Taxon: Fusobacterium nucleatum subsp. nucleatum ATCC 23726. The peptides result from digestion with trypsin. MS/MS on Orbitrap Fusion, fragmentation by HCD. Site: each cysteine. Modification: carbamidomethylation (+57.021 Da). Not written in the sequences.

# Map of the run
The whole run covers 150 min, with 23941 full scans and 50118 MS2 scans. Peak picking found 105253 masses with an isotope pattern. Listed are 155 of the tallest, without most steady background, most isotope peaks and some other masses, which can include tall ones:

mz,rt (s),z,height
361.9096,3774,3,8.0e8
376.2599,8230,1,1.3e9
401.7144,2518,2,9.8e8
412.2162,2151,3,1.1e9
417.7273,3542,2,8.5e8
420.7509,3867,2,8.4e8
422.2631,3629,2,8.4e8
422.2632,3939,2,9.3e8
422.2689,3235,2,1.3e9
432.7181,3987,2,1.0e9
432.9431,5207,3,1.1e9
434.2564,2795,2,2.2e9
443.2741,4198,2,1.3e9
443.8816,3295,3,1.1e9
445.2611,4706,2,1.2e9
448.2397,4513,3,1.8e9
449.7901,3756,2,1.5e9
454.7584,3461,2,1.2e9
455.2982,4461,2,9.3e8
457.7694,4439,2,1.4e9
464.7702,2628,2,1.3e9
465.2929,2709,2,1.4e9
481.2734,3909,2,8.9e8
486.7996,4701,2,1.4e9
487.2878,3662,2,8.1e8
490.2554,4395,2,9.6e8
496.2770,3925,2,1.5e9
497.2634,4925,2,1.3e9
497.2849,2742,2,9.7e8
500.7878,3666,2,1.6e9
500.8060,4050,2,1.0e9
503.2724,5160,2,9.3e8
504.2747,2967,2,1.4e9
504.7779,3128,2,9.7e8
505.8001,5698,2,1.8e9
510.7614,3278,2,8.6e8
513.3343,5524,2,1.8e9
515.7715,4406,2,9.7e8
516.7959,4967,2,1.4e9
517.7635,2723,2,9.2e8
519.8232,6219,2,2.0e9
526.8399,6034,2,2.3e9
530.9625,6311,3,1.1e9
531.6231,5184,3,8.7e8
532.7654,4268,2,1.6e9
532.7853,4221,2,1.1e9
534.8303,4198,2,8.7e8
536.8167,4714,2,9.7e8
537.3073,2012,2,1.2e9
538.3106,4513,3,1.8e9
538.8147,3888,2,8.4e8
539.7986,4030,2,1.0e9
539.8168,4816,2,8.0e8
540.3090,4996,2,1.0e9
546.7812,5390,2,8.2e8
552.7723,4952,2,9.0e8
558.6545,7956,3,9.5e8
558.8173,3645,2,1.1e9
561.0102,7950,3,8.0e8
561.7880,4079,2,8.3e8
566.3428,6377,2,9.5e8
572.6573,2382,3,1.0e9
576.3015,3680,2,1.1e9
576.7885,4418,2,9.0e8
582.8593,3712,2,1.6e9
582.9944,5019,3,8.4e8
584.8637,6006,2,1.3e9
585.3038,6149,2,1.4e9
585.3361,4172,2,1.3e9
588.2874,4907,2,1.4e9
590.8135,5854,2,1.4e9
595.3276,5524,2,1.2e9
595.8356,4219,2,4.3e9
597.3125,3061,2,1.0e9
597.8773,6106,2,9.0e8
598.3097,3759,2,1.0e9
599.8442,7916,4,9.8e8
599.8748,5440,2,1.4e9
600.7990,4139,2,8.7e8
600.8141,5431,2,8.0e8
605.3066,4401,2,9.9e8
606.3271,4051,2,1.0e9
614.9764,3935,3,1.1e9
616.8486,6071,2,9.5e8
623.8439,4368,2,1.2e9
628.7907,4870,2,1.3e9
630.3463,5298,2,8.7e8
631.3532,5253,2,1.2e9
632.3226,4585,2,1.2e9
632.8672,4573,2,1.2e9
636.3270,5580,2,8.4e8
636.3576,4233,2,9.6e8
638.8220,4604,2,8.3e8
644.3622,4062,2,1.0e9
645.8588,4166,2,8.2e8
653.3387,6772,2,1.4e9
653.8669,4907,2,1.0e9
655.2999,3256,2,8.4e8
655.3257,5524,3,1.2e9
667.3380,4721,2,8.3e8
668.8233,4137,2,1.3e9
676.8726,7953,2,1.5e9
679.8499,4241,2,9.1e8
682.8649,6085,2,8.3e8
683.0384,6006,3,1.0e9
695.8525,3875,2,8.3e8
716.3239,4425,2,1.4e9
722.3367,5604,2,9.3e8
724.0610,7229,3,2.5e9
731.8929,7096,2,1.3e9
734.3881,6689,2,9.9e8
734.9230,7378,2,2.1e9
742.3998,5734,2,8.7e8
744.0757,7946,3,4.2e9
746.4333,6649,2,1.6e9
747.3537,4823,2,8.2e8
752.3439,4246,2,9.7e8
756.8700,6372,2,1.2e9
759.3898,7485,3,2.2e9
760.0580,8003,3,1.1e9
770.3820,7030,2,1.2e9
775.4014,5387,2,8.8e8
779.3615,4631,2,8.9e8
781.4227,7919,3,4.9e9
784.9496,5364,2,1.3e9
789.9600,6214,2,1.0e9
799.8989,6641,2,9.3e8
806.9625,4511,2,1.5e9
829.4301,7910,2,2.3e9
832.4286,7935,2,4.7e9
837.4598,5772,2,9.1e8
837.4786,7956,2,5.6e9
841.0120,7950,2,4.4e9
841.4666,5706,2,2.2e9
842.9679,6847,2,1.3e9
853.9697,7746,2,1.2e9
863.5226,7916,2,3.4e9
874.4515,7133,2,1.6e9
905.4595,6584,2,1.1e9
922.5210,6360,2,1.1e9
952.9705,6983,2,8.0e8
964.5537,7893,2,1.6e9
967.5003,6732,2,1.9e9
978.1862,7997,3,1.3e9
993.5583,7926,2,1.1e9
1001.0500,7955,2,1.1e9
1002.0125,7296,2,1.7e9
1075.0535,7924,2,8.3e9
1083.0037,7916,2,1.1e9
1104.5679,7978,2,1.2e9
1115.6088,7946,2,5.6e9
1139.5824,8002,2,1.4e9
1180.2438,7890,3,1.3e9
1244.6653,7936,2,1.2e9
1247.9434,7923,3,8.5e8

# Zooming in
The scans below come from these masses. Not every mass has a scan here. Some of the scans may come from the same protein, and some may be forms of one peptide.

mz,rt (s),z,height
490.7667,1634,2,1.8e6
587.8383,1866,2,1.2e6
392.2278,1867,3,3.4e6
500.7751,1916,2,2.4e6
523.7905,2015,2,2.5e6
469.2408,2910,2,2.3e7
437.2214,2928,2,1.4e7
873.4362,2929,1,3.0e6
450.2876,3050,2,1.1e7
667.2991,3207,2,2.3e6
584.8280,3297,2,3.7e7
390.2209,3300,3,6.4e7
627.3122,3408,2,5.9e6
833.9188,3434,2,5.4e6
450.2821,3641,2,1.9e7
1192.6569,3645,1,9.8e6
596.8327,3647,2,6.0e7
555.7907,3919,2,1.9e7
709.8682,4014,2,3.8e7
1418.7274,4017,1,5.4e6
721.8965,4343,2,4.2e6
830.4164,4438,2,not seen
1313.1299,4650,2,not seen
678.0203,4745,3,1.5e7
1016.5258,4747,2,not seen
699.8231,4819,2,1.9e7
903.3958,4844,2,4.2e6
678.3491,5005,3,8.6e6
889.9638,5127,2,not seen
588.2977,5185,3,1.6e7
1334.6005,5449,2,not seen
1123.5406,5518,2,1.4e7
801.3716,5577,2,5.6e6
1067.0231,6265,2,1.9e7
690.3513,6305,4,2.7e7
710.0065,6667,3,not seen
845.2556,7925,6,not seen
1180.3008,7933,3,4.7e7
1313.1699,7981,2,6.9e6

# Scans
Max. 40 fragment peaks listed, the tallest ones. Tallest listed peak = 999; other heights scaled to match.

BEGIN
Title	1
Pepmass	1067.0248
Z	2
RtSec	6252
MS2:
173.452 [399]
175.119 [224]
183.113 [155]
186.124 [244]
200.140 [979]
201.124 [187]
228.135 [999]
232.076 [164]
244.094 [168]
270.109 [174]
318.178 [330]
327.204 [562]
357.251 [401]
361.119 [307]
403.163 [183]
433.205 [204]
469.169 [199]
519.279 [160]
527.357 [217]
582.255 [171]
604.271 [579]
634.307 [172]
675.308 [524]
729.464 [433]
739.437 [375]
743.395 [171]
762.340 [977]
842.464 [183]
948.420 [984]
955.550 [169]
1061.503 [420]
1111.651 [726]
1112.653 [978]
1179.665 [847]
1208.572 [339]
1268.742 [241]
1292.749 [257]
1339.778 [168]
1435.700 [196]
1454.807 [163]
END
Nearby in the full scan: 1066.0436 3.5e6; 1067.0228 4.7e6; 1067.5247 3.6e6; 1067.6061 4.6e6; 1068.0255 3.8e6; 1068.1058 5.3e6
Sequence: NLVQNEGGLFIWSAGNDGNK
Conf.: 0.99
Peak assignments:
mz,ion
200.140,a2
228.135,b2
244.094,int. NE
318.178,y3
327.204,b3
433.205,y4
604.271,y6
675.308,y7
762.340,y8
948.420,y9
1061.503,y10
1208.572,y11
1435.700,y14
Probably co-isolated: VEGKTDLVIPELTPDGLPLK, 2+, precursor 1067.61. Ions: y3 357.251, y5 527.357, y7 739.437, b7 743.395, b8 842.464, b9 955.550, y11 1179.665, y12 1292.749

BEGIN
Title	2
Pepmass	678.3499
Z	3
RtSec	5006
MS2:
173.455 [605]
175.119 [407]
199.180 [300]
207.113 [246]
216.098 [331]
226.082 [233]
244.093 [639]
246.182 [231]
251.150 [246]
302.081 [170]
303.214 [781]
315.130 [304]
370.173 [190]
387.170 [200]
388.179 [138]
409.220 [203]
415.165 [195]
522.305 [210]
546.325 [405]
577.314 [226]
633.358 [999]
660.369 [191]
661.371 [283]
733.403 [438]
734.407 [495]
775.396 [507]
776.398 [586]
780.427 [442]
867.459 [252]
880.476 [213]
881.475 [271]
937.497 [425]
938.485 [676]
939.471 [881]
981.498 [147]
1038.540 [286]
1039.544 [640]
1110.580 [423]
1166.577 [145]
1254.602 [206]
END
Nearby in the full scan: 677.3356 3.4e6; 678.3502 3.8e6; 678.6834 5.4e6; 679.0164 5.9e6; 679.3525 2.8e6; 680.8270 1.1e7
Sequence: SGLGTLHLTGN[Deamidated]NSFSGGSVVK
Conf.: 0.55
Lower-ranked matches: SGLGTLHLTGNN[Deamidated]SFSGGSVVK - 0.10
Peak assignments for the first candidate:
mz,ion
246.182,y2
409.220,int. GTLH
546.325,y6
633.358,y7
780.427,y8
867.459,y9
880.476,b9
937.497,b10
981.498,y10
1166.577,b12
1254.602,y13

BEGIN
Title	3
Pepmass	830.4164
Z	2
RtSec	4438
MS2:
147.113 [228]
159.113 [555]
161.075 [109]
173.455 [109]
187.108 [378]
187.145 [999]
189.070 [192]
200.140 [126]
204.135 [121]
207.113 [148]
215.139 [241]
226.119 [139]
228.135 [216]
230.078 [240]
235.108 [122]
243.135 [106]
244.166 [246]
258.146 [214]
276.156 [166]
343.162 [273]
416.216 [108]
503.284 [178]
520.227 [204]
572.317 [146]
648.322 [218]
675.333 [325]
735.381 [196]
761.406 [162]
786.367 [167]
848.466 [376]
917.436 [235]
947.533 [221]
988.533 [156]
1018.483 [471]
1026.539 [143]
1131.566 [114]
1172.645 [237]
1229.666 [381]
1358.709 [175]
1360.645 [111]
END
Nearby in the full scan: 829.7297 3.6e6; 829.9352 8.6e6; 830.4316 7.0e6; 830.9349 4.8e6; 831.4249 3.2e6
Sequence: SVIDNLTNQGDNLEK
Conf.: 0.99
Peak assignments:
mz,ion
147.113,y1
159.113,a2
187.108,b2
258.146,y2-H2O
276.156,y2
343.162,int. IDN
503.284,y4
675.333,y6
786.367,y7-NH3
917.436,y8
1018.483,y9
1131.566,y10
1360.645,y12

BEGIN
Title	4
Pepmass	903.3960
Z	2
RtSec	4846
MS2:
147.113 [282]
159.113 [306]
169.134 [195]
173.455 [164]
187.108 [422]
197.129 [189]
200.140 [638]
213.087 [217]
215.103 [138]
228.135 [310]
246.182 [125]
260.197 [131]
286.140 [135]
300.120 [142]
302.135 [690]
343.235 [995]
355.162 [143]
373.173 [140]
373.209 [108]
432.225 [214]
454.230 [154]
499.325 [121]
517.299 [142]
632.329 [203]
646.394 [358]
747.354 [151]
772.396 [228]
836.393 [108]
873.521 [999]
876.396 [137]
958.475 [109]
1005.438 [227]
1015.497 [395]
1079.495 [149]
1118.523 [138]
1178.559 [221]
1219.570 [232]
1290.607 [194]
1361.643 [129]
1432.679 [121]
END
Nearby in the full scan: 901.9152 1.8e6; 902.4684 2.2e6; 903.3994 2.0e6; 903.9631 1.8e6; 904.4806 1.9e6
Sequence: YPDSTYGWGM[Oxidation]LNTER
Conf.: 0.60
Peak assignments:
mz,ion
632.329,y5
772.396,y7-CH4SO
836.393,y7
958.475,y8-CH4SO
1005.438,y8-NH3
1015.497,y9-CH4SO
1079.495,y9
1178.559,y10-CH4SO

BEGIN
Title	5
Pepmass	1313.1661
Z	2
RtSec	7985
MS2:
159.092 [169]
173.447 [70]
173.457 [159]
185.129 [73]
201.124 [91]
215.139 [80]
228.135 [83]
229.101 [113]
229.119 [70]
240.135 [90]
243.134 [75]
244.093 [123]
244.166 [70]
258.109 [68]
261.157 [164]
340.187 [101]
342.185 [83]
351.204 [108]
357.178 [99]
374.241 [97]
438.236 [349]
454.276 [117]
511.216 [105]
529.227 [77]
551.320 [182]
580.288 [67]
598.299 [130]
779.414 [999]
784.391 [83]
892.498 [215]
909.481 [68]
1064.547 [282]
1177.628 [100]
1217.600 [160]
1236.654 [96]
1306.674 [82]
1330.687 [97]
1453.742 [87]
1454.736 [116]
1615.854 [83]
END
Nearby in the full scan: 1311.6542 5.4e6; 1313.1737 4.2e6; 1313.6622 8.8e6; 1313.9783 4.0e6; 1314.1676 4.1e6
Sequence: GSIWTALSNEIFEIGDIPMISGFK
Conf.: 0.90
Peak assignments:
mz,ion
159.092,immonium W
185.129,int. AL
201.124,int. SI
215.139,int. EI-CO
229.101,int. PM
229.119,int. DI
240.135,b3-H2O
243.134,int. EI
244.093,int. NE
342.185,int. IPM
351.204,y3
357.178,int. NEI
438.236,y4
551.320,y5
598.299,b6-H2O
779.414,y7
892.498,y8
1064.547,y10
1177.628,y11
1306.674,y12
1453.742,y13
1454.736,y13+i

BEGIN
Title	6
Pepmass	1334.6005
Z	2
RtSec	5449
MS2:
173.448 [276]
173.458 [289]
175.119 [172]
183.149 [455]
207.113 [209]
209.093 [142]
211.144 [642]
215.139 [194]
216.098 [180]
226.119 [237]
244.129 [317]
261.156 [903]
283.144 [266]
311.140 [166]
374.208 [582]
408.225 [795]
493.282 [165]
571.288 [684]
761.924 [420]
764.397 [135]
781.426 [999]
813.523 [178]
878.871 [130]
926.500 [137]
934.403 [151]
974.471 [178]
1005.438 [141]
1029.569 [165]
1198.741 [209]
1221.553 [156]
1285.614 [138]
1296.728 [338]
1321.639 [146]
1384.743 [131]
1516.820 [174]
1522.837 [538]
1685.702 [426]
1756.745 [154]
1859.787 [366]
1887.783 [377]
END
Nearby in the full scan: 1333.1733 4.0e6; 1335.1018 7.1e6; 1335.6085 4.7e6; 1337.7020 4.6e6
Sequence: AYDDSSLAQYRNEGDAMPLYFNK
Conf.: 0.90
Peak assignments:
mz,ion
183.149,int. PL-CO
207.113,a2
211.144,int. PL
244.129,y2-NH3
261.156,y2
283.144,int. YF-CO
311.140,int. YF
374.208,int. PLY
408.225,y3
571.288,y4
764.397,y6-NH3
781.426,y6
878.871,b16^2
1685.702,b15
1756.745,b16
1859.787,a17
1887.783,b17

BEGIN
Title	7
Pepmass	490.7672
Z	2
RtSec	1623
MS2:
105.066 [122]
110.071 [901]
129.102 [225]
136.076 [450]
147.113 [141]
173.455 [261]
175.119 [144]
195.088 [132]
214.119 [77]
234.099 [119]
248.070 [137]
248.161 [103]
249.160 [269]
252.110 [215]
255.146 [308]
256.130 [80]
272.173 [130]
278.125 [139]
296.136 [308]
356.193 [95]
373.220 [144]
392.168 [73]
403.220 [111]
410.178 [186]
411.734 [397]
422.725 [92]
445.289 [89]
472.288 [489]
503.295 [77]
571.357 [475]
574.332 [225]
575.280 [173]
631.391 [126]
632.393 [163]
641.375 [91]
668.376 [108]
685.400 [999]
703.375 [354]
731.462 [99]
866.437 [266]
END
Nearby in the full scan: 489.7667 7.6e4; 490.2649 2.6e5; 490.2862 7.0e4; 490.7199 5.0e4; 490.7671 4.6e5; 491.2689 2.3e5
Sequence: TGHNVVTPR
Conf.: 0.99
Peak assignments:
mz,ion
110.071,immonium H
175.119,y1
195.088,int. GH
214.119,int. NV
252.110,int. HN
255.146,y2-NH3
272.173,y2
278.125,b3-H2O
296.136,b3
356.193,y3-NH3
373.220,y3
392.168,b4-H2O
403.220,y7-NH3^2
410.178,b4
411.734,y7^2
472.288,y4
571.357,y5
668.376,y6-NH3
685.400,y6

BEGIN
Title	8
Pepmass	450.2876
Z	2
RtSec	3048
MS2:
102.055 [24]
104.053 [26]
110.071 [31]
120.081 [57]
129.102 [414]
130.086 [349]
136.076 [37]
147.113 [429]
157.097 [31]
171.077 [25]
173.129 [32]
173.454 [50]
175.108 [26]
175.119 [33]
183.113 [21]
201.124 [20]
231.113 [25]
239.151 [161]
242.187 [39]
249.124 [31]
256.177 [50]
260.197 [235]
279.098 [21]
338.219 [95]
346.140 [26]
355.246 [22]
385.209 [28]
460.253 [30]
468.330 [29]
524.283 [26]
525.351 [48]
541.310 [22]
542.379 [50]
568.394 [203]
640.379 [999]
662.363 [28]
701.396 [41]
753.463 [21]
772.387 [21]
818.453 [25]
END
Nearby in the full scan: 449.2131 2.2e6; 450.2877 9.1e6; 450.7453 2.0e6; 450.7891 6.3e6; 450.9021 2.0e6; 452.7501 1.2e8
Sequence: VRVLGDIK
Conf.: 0.99
Peak assignments:
mz,ion
129.102,y1-H2O
130.086,y1-NH3
147.113,y1
239.151,b2-NH3
242.187,y2-H2O
256.177,b2
260.197,y2
338.219,b3-NH3
355.246,b3
385.209,int. VLGD
468.330,b4
525.351,b5
640.379,b6
753.463,b7

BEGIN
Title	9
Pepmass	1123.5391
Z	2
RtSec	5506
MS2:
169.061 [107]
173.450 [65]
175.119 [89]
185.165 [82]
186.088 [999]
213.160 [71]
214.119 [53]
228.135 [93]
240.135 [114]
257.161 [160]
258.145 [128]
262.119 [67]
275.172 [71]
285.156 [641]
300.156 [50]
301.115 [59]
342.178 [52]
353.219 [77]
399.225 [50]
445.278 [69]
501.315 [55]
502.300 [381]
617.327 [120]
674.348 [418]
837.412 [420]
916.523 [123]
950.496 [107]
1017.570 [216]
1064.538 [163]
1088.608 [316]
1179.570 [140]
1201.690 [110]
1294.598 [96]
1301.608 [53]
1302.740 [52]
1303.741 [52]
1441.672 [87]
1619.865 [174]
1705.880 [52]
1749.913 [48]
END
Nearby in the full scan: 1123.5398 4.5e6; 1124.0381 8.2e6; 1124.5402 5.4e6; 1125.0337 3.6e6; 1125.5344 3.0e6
Sequence: ANVIGTSYFDNNIYGDGGLQK
Conf.: 0.98
Peak assignments:
mz,ion
169.061,b2-NH3
185.165,int. VI-CO
186.088,b2
213.160,int. VI
214.119,int. NV
228.135,int. NI
257.161,a3
258.145,y2-NH3
275.172,y2
285.156,b3
342.178,int. NNI
445.278,y4
502.300,y5
617.327,y6
674.348,y7
837.412,y8
950.496,y9
1064.538,y10

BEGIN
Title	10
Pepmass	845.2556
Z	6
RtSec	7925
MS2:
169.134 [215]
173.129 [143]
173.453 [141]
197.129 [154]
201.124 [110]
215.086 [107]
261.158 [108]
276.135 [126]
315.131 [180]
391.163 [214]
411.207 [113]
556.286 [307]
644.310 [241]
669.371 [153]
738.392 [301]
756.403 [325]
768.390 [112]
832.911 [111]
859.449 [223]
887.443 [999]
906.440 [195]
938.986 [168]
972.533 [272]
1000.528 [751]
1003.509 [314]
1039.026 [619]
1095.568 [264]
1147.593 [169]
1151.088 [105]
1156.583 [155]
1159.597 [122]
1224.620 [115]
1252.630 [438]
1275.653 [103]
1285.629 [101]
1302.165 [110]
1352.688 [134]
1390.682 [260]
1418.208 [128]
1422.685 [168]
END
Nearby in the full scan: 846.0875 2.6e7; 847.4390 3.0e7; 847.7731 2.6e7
Sequence: no reliable match

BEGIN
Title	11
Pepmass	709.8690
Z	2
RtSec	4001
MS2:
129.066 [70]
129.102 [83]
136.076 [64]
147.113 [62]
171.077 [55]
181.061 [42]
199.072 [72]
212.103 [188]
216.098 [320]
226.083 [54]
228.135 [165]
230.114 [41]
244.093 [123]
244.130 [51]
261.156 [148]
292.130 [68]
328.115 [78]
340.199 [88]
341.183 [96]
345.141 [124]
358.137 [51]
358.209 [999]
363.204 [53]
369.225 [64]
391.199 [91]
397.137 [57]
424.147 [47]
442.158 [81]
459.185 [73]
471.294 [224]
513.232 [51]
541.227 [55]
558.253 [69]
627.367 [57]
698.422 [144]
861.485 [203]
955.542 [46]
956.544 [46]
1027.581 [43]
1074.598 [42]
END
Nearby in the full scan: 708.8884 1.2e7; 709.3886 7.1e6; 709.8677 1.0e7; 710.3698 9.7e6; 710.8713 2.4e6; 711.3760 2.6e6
Sequence: TNENVYGAVLPNK
Conf.: 0.99
Peak assignments:
mz,ion
129.066,int. GA
129.102,y1-H2O
136.076,immonium Y
147.113,y1
199.072,b2-NH3
212.103,int. PN
216.098,b2
226.083,int. NE-H2O
228.135,int. GAV
244.093,int. NE
244.130,y2-NH3
261.156,y2
292.130,int. YGA
328.115,b3-NH3
340.199,y3-H2O
341.183,y3-NH3
345.141,b3
358.137,int. NEN
358.209,y3
391.199,int. VYGA
442.158,b4-NH3
459.185,b4
471.294,y4
541.227,b5-NH3
558.253,b5
698.422,y7
861.485,y8
1074.598,y10

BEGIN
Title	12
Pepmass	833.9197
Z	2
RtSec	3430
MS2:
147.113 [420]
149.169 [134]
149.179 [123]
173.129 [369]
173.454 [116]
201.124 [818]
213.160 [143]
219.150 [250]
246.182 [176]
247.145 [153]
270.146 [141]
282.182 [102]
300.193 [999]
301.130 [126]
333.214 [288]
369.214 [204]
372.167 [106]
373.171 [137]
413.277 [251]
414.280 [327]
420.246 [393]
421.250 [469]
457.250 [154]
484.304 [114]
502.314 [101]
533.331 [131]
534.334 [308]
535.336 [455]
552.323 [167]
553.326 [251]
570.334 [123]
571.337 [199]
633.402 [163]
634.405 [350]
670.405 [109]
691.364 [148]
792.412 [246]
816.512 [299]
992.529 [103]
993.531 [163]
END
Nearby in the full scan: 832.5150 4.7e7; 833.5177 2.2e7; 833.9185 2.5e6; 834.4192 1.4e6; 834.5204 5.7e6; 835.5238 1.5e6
Sequence: VFGNEQTVTGSETAVK
Conf.: 0.90
Peak assignments:
mz,ion
147.113,y1
219.150,a2
246.182,y2
247.145,b2
300.193,y3-NH3
691.364,y7
792.412,y8
992.529,y10

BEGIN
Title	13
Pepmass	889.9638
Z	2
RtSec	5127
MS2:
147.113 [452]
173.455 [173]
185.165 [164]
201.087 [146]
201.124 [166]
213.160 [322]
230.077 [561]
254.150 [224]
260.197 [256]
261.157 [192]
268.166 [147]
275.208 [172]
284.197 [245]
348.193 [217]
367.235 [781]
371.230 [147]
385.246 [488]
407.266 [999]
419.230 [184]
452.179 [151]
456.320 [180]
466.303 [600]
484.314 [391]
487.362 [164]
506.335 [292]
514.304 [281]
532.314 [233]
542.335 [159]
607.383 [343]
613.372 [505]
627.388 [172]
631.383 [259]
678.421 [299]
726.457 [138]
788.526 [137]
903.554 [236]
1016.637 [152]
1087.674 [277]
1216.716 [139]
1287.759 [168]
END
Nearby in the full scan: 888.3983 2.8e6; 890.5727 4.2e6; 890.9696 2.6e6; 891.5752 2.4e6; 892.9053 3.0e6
Sequence: DNFDAEAIDTSIVIKK
Conf.: 0.95
Peak assignments:
mz,ion
147.113,y1
230.077,b2
275.208,y2
487.362,y4
788.526,y7
903.554,y8
1016.637,y9
1087.674,y10
1216.716,y11
1287.759,y12

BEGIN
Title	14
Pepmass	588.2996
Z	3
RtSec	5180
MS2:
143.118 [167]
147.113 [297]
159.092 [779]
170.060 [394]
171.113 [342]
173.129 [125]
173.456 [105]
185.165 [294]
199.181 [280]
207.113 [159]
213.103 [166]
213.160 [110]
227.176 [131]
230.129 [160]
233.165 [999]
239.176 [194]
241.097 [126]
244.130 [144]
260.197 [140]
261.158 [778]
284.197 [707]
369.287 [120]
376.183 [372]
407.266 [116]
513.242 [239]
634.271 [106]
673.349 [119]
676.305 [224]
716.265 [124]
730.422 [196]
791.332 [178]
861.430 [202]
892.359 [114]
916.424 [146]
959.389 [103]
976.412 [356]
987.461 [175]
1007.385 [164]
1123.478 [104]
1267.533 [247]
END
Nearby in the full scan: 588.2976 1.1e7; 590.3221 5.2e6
Sequence: IGLIVGSFGQDYHN[Deamidated]NK
Conf.: 0.90
Lower-ranked matches: IGLIVGSFGQDYHNN[Deamidated]K - 0.10
Peak assignments for the first candidate:
mz,ion
143.118,a2
147.113,y1
171.113,b2
185.165,int. IV-CO
199.181,int. LI-CO
213.160,int. IV
227.176,int. LI
244.130,y2-NH3
261.158,y2
284.197,b3
376.183,y3
513.242,y4
634.271,y11^2
676.305,y5
791.332,y6
959.389,y8-NH3
976.412,y8
1123.478,y9
1267.533,y11

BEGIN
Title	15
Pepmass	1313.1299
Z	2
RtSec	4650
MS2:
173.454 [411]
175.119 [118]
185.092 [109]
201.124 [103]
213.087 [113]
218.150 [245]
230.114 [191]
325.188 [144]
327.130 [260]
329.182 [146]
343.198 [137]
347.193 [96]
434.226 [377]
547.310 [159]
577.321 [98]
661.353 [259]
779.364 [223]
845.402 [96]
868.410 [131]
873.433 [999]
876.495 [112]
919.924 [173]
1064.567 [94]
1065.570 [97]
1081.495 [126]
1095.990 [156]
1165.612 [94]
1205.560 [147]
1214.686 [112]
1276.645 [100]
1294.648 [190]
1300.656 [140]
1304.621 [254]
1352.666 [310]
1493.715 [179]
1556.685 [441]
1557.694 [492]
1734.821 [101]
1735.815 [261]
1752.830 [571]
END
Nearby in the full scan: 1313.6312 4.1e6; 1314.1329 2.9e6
Sequence: QTLFTTTDRTELTEDPDNLSEAK
Conf.: 0.90
Peak assignments:
mz,ion
201.124,y2-NH3
213.087,b2-NH3
218.150,y2
230.114,b2
325.188,b3-H2O
327.130,int. PDN
329.182,y3-H2O
343.198,b3
347.193,y3
434.226,y4
547.310,y5
661.353,y6
868.410,b15-NH3^2
873.433,y8
1304.621,precursor-NH3^2
1734.821,b15-H2O
1735.815,b15-NH3
1752.830,b15

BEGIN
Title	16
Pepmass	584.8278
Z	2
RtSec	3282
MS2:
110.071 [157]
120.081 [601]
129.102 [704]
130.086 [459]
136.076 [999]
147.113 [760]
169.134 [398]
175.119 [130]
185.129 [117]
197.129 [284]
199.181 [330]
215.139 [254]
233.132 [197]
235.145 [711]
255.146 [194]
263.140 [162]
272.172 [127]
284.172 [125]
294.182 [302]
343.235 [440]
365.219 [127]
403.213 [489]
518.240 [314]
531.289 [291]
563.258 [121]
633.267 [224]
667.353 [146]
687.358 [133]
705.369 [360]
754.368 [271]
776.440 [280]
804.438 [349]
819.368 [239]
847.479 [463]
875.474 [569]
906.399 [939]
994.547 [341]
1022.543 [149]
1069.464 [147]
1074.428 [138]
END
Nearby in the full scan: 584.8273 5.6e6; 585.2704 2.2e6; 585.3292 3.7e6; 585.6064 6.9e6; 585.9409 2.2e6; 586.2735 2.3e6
Sequence: IRNYGTVAFK
Conf.: 0.90
Peak assignments:
mz,ion
120.081,immonium F
129.102,y1-H2O
130.086,y1-NH3
136.076,immonium Y
147.113,y1
294.182,y2
365.219,y3
687.358,b6-H2O
705.369,b6
776.440,a7
804.438,b7
847.479,a8
875.474,b8
994.547,a9
1022.543,b9

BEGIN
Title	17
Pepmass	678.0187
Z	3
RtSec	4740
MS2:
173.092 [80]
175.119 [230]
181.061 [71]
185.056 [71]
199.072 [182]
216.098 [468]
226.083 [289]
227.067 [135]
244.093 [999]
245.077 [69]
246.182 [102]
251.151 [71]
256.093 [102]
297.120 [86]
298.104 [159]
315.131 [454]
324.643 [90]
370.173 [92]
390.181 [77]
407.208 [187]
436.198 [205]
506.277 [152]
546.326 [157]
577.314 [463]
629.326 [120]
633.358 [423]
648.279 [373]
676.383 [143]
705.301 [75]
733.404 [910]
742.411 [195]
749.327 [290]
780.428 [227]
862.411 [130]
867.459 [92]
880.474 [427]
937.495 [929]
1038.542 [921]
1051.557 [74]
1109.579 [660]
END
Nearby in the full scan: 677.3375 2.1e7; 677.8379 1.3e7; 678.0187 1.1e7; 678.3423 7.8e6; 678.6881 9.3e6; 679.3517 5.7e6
Sequence: SGLGTLHLTGNNSFSGGSVVK
Conf.: 0.90
Peak assignments:
mz,ion
246.182,y2
546.326,y6
633.358,y7
780.428,y8
867.459,y9
1051.557,b11
Probably co-isolated: NEATGFGVAVTMR, 2+, precursor 676.84. Ions: y1 175.119, b2 244.093, b3 315.131, y3 407.208, y4 506.277, y5 577.314, y6 676.383, y7 733.404, y8 880.474, y9 937.495, y10 1038.542, y11 1109.579

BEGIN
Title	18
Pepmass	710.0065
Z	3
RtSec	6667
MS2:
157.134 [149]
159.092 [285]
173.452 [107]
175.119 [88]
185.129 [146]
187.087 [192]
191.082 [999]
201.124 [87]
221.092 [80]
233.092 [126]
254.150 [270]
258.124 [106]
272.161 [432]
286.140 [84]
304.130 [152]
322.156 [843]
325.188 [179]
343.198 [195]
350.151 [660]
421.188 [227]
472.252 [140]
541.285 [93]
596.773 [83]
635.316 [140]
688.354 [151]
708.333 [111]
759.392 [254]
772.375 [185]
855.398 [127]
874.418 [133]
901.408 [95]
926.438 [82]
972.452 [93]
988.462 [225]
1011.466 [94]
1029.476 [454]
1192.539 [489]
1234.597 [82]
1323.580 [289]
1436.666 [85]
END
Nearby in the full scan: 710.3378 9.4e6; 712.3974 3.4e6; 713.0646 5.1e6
Sequence: YWAISALMYGAEHYSTHK
Conf.: 0.99
Peak assignments:
mz,ion
157.134,int. AI-CO
159.092,immonium W
185.129,int. AI
201.124,int. IS
221.092,int. YG
254.150,int. AIS-H2O
258.124,int. WA
272.161,int. AIS
322.156,a2
343.198,int. AISA
350.151,b2
421.188,b3
472.252,y4
596.773,y10^2
635.316,y5
772.375,y6
972.452,y8
1011.466,y9-H2O
1029.476,y9
1192.539,y10
1323.580,y11
1436.666,y12

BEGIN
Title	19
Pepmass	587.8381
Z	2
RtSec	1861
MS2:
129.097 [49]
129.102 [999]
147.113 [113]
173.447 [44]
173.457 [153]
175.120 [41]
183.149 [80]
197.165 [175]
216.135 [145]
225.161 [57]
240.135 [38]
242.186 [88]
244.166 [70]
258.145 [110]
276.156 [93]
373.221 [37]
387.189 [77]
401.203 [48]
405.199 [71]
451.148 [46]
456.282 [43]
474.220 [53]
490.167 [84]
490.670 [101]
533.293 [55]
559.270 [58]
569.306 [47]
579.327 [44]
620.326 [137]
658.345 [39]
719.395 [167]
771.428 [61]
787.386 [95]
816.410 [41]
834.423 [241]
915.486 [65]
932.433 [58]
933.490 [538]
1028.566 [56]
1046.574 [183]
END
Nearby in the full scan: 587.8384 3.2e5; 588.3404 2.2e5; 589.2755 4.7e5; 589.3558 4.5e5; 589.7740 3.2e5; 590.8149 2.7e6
Sequence: KIVDVSKEEK
Conf.: 0.99
Peak assignments:
mz,ion
129.102,y1-H2O
147.113,y1
216.135,int. SK
225.161,b2-NH3
242.186,b2
258.145,y2-H2O
276.156,y2
387.189,y3-H2O
401.203,int. VDVS
405.199,y3
456.282,b4
474.220,int. SKEE
533.293,y4
579.327,precursor-NH3^2
620.326,y5
719.395,y6
816.410,y7-H2O
834.423,y7
915.486,y8-H2O
933.490,y8
1028.566,b9
1046.574,y9

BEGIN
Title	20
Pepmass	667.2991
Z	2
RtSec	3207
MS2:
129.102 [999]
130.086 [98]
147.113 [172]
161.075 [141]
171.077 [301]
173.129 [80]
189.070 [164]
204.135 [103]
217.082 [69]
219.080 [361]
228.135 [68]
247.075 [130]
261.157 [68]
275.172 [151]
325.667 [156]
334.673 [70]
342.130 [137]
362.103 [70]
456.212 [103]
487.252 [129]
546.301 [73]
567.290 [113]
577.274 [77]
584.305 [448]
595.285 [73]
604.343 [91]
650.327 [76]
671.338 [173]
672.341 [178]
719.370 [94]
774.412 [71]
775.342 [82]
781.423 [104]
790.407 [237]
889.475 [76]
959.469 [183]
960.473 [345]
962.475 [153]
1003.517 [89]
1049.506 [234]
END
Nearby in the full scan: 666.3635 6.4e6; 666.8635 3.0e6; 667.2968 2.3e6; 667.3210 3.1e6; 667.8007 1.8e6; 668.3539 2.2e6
Sequence: DMDTSISPPENK
Conf.: 0.99
Peak assignments:
mz,ion
129.102,y1-H2O
130.086,y1-NH3
147.113,y1
219.080,a2
247.075,b2
261.157,y2
362.103,b3
487.252,y4
584.305,y5
671.338,y6

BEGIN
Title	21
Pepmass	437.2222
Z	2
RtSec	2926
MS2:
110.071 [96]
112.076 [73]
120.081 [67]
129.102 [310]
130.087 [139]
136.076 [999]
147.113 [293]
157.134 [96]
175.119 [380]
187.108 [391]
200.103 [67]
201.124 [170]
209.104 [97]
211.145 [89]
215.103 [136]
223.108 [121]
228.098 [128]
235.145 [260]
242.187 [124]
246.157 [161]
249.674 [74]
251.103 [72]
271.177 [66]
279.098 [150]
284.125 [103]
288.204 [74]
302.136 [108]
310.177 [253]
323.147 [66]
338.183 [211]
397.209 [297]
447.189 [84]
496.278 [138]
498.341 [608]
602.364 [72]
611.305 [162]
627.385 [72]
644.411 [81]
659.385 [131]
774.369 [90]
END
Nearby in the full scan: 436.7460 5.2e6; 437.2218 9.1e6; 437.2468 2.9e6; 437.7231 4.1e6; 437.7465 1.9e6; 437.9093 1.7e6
Sequence: VYDVSYK
Conf.: 0.99
Peak assignments:
mz,ion
129.102,y1-H2O
130.087,y1-NH3
136.076,immonium Y
147.113,y1
235.145,a2
284.125,int. DVS-H2O
302.136,int. DVS
310.177,y2
397.209,y3
496.278,y4
611.305,y5
774.369,y6

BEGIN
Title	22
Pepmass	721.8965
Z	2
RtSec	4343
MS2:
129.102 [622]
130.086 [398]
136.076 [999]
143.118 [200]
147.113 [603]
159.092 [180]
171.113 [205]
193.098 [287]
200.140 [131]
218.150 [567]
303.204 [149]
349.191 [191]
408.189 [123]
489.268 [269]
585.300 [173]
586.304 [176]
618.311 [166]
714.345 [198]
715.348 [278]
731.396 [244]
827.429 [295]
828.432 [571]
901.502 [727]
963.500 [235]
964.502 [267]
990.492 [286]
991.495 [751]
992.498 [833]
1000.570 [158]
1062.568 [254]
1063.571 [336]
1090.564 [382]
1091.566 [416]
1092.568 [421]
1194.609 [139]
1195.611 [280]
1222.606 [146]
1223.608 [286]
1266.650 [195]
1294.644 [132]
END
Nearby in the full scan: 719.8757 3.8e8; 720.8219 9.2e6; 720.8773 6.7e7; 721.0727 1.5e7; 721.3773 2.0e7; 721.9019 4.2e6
Sequence: VAGTNVGLLEGEGVK
Conf.: 0.99
Peak assignments:
mz,ion
129.102,y1-H2O
130.086,y1-NH3
143.118,a2
147.113,y1
171.113,b2
200.140,a3
303.204,y3
489.268,y5
618.311,y6
731.396,y7
901.502,y9
1000.570,y10

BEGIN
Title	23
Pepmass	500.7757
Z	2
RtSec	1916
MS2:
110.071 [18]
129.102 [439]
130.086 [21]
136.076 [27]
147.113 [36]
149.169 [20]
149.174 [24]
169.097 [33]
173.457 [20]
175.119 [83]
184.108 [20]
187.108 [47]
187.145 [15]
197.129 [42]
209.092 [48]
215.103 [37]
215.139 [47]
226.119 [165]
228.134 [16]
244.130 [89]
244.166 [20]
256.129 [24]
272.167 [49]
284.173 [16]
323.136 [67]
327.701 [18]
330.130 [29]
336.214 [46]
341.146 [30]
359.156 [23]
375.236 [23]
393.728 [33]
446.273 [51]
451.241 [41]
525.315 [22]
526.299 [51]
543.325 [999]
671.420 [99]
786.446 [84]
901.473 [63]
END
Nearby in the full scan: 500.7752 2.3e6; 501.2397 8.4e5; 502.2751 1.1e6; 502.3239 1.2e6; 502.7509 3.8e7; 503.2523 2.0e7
Sequence: VDDKPASIR
Conf.: 0.99
Peak assignments:
mz,ion
169.097,int. PA
175.119,y1
187.108,a2
215.103,b2
244.130,int. DK
256.129,int. PAS
272.167,y5^2
327.701,y6-NH3^2
330.130,b3
336.214,y6^2
359.156,int. DDK
375.236,y3
393.728,y7^2
446.273,y4
451.241,y8^2
525.315,y5-H2O
526.299,y5-NH3
543.325,y5
671.420,y6
786.446,y7
901.473,y8

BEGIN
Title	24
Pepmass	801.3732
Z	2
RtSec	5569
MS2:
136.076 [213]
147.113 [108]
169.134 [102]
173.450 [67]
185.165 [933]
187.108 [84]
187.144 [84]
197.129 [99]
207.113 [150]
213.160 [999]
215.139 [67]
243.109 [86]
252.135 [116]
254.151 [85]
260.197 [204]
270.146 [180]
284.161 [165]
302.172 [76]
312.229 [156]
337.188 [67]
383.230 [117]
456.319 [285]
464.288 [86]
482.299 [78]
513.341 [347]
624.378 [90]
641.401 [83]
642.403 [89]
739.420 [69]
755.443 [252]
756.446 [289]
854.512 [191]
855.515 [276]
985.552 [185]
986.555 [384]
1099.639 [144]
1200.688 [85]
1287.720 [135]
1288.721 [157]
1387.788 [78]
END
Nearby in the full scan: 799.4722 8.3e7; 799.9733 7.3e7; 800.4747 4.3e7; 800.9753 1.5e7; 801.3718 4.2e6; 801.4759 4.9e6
Sequence: AYFGYYEVQGFEK isolated at M+1
Conf.: 0.40
Peak assignments:
mz,ion
136.076,immonium Y
147.113,y1
207.113,a2

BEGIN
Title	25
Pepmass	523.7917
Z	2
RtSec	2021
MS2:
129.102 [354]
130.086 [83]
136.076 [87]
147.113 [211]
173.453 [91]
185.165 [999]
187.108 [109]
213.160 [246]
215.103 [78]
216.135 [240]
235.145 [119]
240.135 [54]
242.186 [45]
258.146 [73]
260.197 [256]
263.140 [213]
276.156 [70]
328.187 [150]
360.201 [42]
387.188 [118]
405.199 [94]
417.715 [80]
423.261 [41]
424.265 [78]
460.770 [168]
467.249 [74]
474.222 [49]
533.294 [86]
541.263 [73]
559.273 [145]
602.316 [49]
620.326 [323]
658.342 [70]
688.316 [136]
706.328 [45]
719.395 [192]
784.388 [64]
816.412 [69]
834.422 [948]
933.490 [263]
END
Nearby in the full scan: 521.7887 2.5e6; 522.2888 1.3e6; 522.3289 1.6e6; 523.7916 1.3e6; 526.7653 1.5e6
Compared with scan 19, this peptide measures about 128.09 Da lighter. The peaks in common include that scan's y1, y2, y3, y4, y5, y6, y7 and y8. Moved by the same mass: scan 19's b4 to 328.187 (b3 here).
Sequence: IVDVSKEEK
Conf.: 0.99
Peak assignments:
mz,ion
129.102,y1-H2O
130.086,y1-NH3
147.113,y1
185.165,a2
187.108,int. VS
213.160,b2
215.103,int. VD
216.135,int. SK
258.146,y2-H2O
276.156,y2
328.187,b3
360.201,y6^2
387.188,y3-H2O
405.199,y3
417.715,y7^2
467.249,y8^2
474.222,int. SKEE
533.294,y4
602.316,y5-H2O
620.326,y5
719.395,y6
816.412,y7-H2O
834.422,y7
933.490,y8

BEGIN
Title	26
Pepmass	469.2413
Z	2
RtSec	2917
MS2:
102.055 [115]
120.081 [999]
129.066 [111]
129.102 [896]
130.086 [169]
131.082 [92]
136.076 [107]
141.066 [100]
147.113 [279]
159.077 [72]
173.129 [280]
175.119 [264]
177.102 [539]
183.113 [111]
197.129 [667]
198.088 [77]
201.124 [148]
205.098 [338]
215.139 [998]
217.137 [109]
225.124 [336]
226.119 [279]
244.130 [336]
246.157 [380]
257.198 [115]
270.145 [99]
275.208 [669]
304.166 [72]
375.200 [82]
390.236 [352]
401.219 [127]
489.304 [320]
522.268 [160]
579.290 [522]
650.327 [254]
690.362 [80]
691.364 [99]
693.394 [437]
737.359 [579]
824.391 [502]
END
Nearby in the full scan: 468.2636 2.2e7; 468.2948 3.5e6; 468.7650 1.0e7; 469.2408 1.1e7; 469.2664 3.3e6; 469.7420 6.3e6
Sequence: LSSAGFEAR
Conf.: 0.99
Peak assignments:
mz,ion
102.055,immonium E
120.081,immonium F
173.129,a2
175.119,y1
183.113,b2-H2O
201.124,b2
246.157,y2
270.145,b3-H2O
375.200,y3
522.268,y4
579.290,y5
650.327,y6
737.359,y7
824.391,y8

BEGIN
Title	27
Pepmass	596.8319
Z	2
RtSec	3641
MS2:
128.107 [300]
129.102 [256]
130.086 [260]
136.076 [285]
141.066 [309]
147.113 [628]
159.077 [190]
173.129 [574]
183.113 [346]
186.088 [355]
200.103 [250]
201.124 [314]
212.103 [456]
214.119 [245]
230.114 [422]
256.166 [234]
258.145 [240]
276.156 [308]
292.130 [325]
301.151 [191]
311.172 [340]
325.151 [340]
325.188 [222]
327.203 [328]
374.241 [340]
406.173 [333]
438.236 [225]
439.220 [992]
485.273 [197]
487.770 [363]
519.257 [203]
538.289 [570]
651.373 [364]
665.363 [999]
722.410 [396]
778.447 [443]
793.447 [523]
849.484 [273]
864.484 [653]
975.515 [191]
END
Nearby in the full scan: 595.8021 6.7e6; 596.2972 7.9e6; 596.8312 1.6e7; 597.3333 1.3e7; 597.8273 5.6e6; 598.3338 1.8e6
Sequence: VTQAAALVYEK
Conf.: 0.99
Peak assignments:
mz,ion
129.102,y1-H2O
130.086,y1-NH3
136.076,immonium Y
147.113,y1
173.129,a2
183.113,b2-H2O
200.103,int. QA
201.124,b2
214.119,int. AAA
256.166,int. AAL
258.145,y2-H2O
276.156,y2
301.151,int. TQA
311.172,b3-H2O
327.203,int. AAAL
439.220,y3
487.770,y9-H2O^2
538.289,y4
651.373,y5
722.410,y6
793.447,y7
864.484,y8
975.515,y9-NH3
Probably co-isolated: GTANAIYQNIK, 2+, precursor 596.82. Ions: b2 159.077, b3 230.114, y3 374.241, y5 665.363, y6 778.447, y7 849.484

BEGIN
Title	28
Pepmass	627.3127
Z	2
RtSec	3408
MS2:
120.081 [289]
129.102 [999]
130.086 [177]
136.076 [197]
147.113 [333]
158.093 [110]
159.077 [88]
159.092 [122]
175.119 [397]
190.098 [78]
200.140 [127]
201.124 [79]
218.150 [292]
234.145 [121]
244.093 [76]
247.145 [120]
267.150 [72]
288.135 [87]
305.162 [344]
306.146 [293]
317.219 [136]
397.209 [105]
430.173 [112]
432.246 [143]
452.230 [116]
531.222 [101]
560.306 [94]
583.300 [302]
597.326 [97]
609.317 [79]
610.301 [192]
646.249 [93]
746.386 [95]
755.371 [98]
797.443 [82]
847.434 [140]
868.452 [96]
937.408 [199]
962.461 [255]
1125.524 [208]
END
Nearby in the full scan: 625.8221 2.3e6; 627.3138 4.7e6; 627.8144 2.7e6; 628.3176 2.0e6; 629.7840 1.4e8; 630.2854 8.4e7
Sequence: KYDTWQDVAK
Conf.: 0.99
Peak assignments:
mz,ion
129.102,y1-H2O
130.086,y1-NH3
136.076,immonium Y
147.113,y1
159.092,immonium W
200.140,y2-H2O
201.124,y2-NH3
218.150,y2
317.219,y3
430.173,int. WQD
432.246,y4
531.222,int. DTWQ
560.306,y5
746.386,y6
847.434,y7
937.408,b7
962.461,y8
1125.524,y9

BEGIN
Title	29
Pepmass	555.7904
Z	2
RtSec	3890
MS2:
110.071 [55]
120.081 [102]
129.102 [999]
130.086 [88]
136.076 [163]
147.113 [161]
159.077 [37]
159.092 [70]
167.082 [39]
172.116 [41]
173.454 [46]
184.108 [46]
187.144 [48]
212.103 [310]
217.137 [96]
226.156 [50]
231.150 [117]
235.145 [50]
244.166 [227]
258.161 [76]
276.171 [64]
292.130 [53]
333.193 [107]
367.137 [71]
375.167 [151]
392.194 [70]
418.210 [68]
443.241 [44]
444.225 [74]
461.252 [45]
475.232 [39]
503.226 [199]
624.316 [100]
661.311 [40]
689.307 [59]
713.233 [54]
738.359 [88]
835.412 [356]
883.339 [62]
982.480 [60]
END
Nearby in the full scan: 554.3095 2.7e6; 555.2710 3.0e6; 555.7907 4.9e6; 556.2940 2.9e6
Sequence: KFPNYQWK
Conf.: 0.99
Peak assignments:
mz,ion
120.081,immonium F
129.102,y1-H2O
130.086,y1-NH3
136.076,immonium Y
147.113,y1
159.092,immonium W
258.161,b2-H2O
276.171,b2
333.193,y2
375.167,int. PNY
418.210,y6^2
443.241,y3-H2O
444.225,y3-NH3
461.252,y3
503.226,int. PNYQ
624.316,y4
689.307,int. PNYQW
738.359,y5
835.412,y6
982.480,y7

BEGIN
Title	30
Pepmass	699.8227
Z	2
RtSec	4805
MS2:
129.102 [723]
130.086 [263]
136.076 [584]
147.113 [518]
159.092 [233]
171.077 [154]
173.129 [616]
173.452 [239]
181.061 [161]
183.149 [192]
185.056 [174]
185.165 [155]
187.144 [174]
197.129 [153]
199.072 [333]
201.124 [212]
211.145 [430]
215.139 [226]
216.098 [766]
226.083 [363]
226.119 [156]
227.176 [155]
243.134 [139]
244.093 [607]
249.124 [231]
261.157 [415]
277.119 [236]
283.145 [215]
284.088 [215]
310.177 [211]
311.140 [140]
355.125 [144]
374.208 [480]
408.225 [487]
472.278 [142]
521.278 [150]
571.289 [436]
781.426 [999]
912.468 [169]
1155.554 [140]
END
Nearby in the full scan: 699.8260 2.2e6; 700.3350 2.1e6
Against scan 6, the neutral mass is about 1269.56 Da lighter. The peaks in common include that scan's y2, y3, y4 and y6.
Sequence: NEGDAMPLYFNK
Conf.: 0.99
Peak assignments:
mz,ion
129.102,y1-H2O
130.086,y1-NH3
136.076,immonium Y
147.113,y1
183.149,int. PL-CO
211.145,int. PL
216.098,a2
226.083,b2-H2O
244.093,b2
261.157,y2
283.145,int. YF-CO
284.088,b3-NH3
311.140,int. YF
374.208,int. PLY
408.225,y3
521.278,int. PLYF
571.289,y4
781.426,y6
912.468,y7
1155.554,y10

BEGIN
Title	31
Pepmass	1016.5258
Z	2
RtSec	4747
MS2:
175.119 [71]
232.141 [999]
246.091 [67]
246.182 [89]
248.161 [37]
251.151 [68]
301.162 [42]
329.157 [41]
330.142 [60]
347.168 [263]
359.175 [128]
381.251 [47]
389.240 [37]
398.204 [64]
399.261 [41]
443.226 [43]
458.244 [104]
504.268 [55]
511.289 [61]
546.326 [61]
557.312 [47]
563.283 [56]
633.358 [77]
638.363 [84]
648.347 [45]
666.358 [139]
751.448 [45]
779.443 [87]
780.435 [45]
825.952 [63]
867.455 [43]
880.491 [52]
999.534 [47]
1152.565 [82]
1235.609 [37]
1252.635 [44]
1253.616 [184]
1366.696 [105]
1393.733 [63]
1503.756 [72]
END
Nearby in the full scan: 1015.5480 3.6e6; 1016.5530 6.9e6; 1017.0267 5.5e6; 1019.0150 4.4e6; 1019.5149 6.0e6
Same neutral mass as scan 17, in a different charge state and at about the same time. Recurring here: scan 17's y2, y6, y7 and y9.
Sequence: SGLGTLHLTGNNSFSGGSVVK
Conf.: 0.90
Peak assignments:
mz,ion
246.182,y2
398.204,b5-H2O
511.289,b6-H2O
546.326,y6
633.358,y7
638.363,a7
648.347,b7-H2O
666.358,b7
751.448,a8
779.443,b8
867.455,y9
880.491,b9
1152.565,y12
1235.609,b13-NH3
1252.635,b13
1253.616,y13
1366.696,y14
1503.756,y15

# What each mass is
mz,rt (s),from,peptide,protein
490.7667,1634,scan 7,TGHNVVTPR,Peptidase S8/S53 domain-containing protein (D5RB84)
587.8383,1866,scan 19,KIVDVSKEEK,Uncharacterized protein (D5REM6)
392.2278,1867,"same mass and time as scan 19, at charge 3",KIVDVSKEEK,Uncharacterized protein (D5REM6)
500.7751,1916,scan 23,VDDKPASIR,Putative TIGR01619 family protein (D5RAA3)
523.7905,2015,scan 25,IVDVSKEEK,Uncharacterized protein (D5REM6)
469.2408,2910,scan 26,LSSAGFEAR,Peptidase S8/S53 domain-containing protein (D5RB84)
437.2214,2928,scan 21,VYDVSYK,Uncharacterized protein (D5REM6)
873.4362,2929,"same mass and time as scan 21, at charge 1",VYDVSYK,Uncharacterized protein (D5REM6)
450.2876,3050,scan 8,VRVLGDIK,Peptidase S8/S53 domain-containing protein (D5RB84)
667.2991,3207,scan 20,DMDTSISPPENK,Peptidase S8/S53 domain-containing protein (D5RB84)
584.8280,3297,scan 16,IRNYGTVAFK,Peptidase S8/S53 domain-containing protein (D5RB84)
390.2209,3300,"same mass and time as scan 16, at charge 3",IRNYGTVAFK,Peptidase S8/S53 domain-containing protein (D5RB84)
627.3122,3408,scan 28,KYDTWQDVAK,Iron permease FTR1 family (D5RB46)
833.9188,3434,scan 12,VFGNEQTVTGSETAVK,Iron permease FTR1 family (D5RB46)
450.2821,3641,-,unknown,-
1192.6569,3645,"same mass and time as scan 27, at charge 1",VTQAAALVYEK,Peptidase S8/S53 domain-containing protein (D5RB84)
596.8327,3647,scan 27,VTQAAALVYEK,Peptidase S8/S53 domain-containing protein (D5RB84)
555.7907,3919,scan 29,KFPNYQWK,Putative TIGR01619 family protein (D5RAA3)
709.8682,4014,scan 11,TNENVYGAVLPNK,Peptidase S8/S53 domain-containing protein (D5RB84)
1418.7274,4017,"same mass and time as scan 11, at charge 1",TNENVYGAVLPNK,Peptidase S8/S53 domain-containing protein (D5RB84)
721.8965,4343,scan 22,VAGTNVGLLEGEGVK,Peptidase S8/S53 domain-containing protein (D5RB84)
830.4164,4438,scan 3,SVIDNLTNQGDNLEK,Putative TIGR01619 family protein (D5RAA3)
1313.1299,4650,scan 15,QTLFTTTDRTELTEDPDNLSEAK,Peptidase S8/S53 domain-containing protein (D5RB84)
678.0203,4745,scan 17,SGLGTLHLTGNNSFSGGSVVK,Peptidase S8/S53 domain-containing protein (D5RB84)
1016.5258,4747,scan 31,SGLGTLHLTGNNSFSGGSVVK,Peptidase S8/S53 domain-containing protein (D5RB84)
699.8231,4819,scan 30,NEGDAMPLYFNK,Peptidase S8/S53 domain-containing protein (D5RB84)
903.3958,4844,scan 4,YPDSTYGWGM[Oxidation]LNTER (uncertain),"Peptidase S8/S53 domain-containing protein (D5RB84), if the peptide is right"
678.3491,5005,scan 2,SGLGTLHLTGN[Deamidated]NSFSGGSVVK (uncertain),"Peptidase S8/S53 domain-containing protein (D5RB84), if the peptide is right"
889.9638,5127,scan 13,DNFDAEAIDTSIVIKK,Uncharacterized protein (D5REM6)
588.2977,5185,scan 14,IGLIVGSFGQDYHN[Deamidated]NK (site uncertain),Peptidase S8/S53 domain-containing protein (D5RB84)
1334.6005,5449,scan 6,AYDDSSLAQYRNEGDAMPLYFNK,Peptidase S8/S53 domain-containing protein (D5RB84)
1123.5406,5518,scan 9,ANVIGTSYFDNNIYGDGGLQK,Peptidase S8/S53 domain-containing protein (D5RB84)
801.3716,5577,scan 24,AYFGYYEVQGFEK isolated at M+1 (only a guess),"Iron permease FTR1 family (D5RB46), if the peptide is right"
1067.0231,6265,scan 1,NLVQNEGGLFIWSAGNDGNK,Peptidase S8/S53 domain-containing protein (D5RB84)
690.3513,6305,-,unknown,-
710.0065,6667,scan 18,YWAISALMYGAEHYSTHK,Peptidase S8/S53 domain-containing protein (D5RB84)
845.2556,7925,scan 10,unknown,-
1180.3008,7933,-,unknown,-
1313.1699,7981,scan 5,GSIWTALSNEIFEIGDIPMISGFK,Uncharacterized protein (D5REM6)

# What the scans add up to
- Scans 1, 6, 7, 8, 9, 11, 14, 15, 16, 17, 18, 20, 22, 26, 27, 30 and 31: 16 peptides of Peptidase S8/S53 domain-containing protein (HMPREF0397_0469, D5RB84). These scans cover residues 134-148, 168-176, 221-261, 288-310, 327-346, 393-419, 431-441, 452-474, 517-558, 613-622 and 648-655 of its 700 residues. Scans 2 and 4 may belong here too.
- Scans 3, 23 and 29: 3 peptides of Putative TIGR01619 family protein (HMPREF0397_0138, D5RAA3). These scans cover residues 22-30, 121-128 and 158-172 of its 258 residues.
- Scans 5, 13, 19, 21 and 25: 5 peptides of Uncharacterized protein (HMPREF0397_1661, D5REM6). These scans cover residues 57-112 of its 120 residues.
- Scans 12 and 28: 2 peptides of Iron permease FTR1 family (HMPREF0397_0431, D5RB46). These scans cover residues 36-45 and 155-170 of its 443 residues. Scan 24 may belong here too.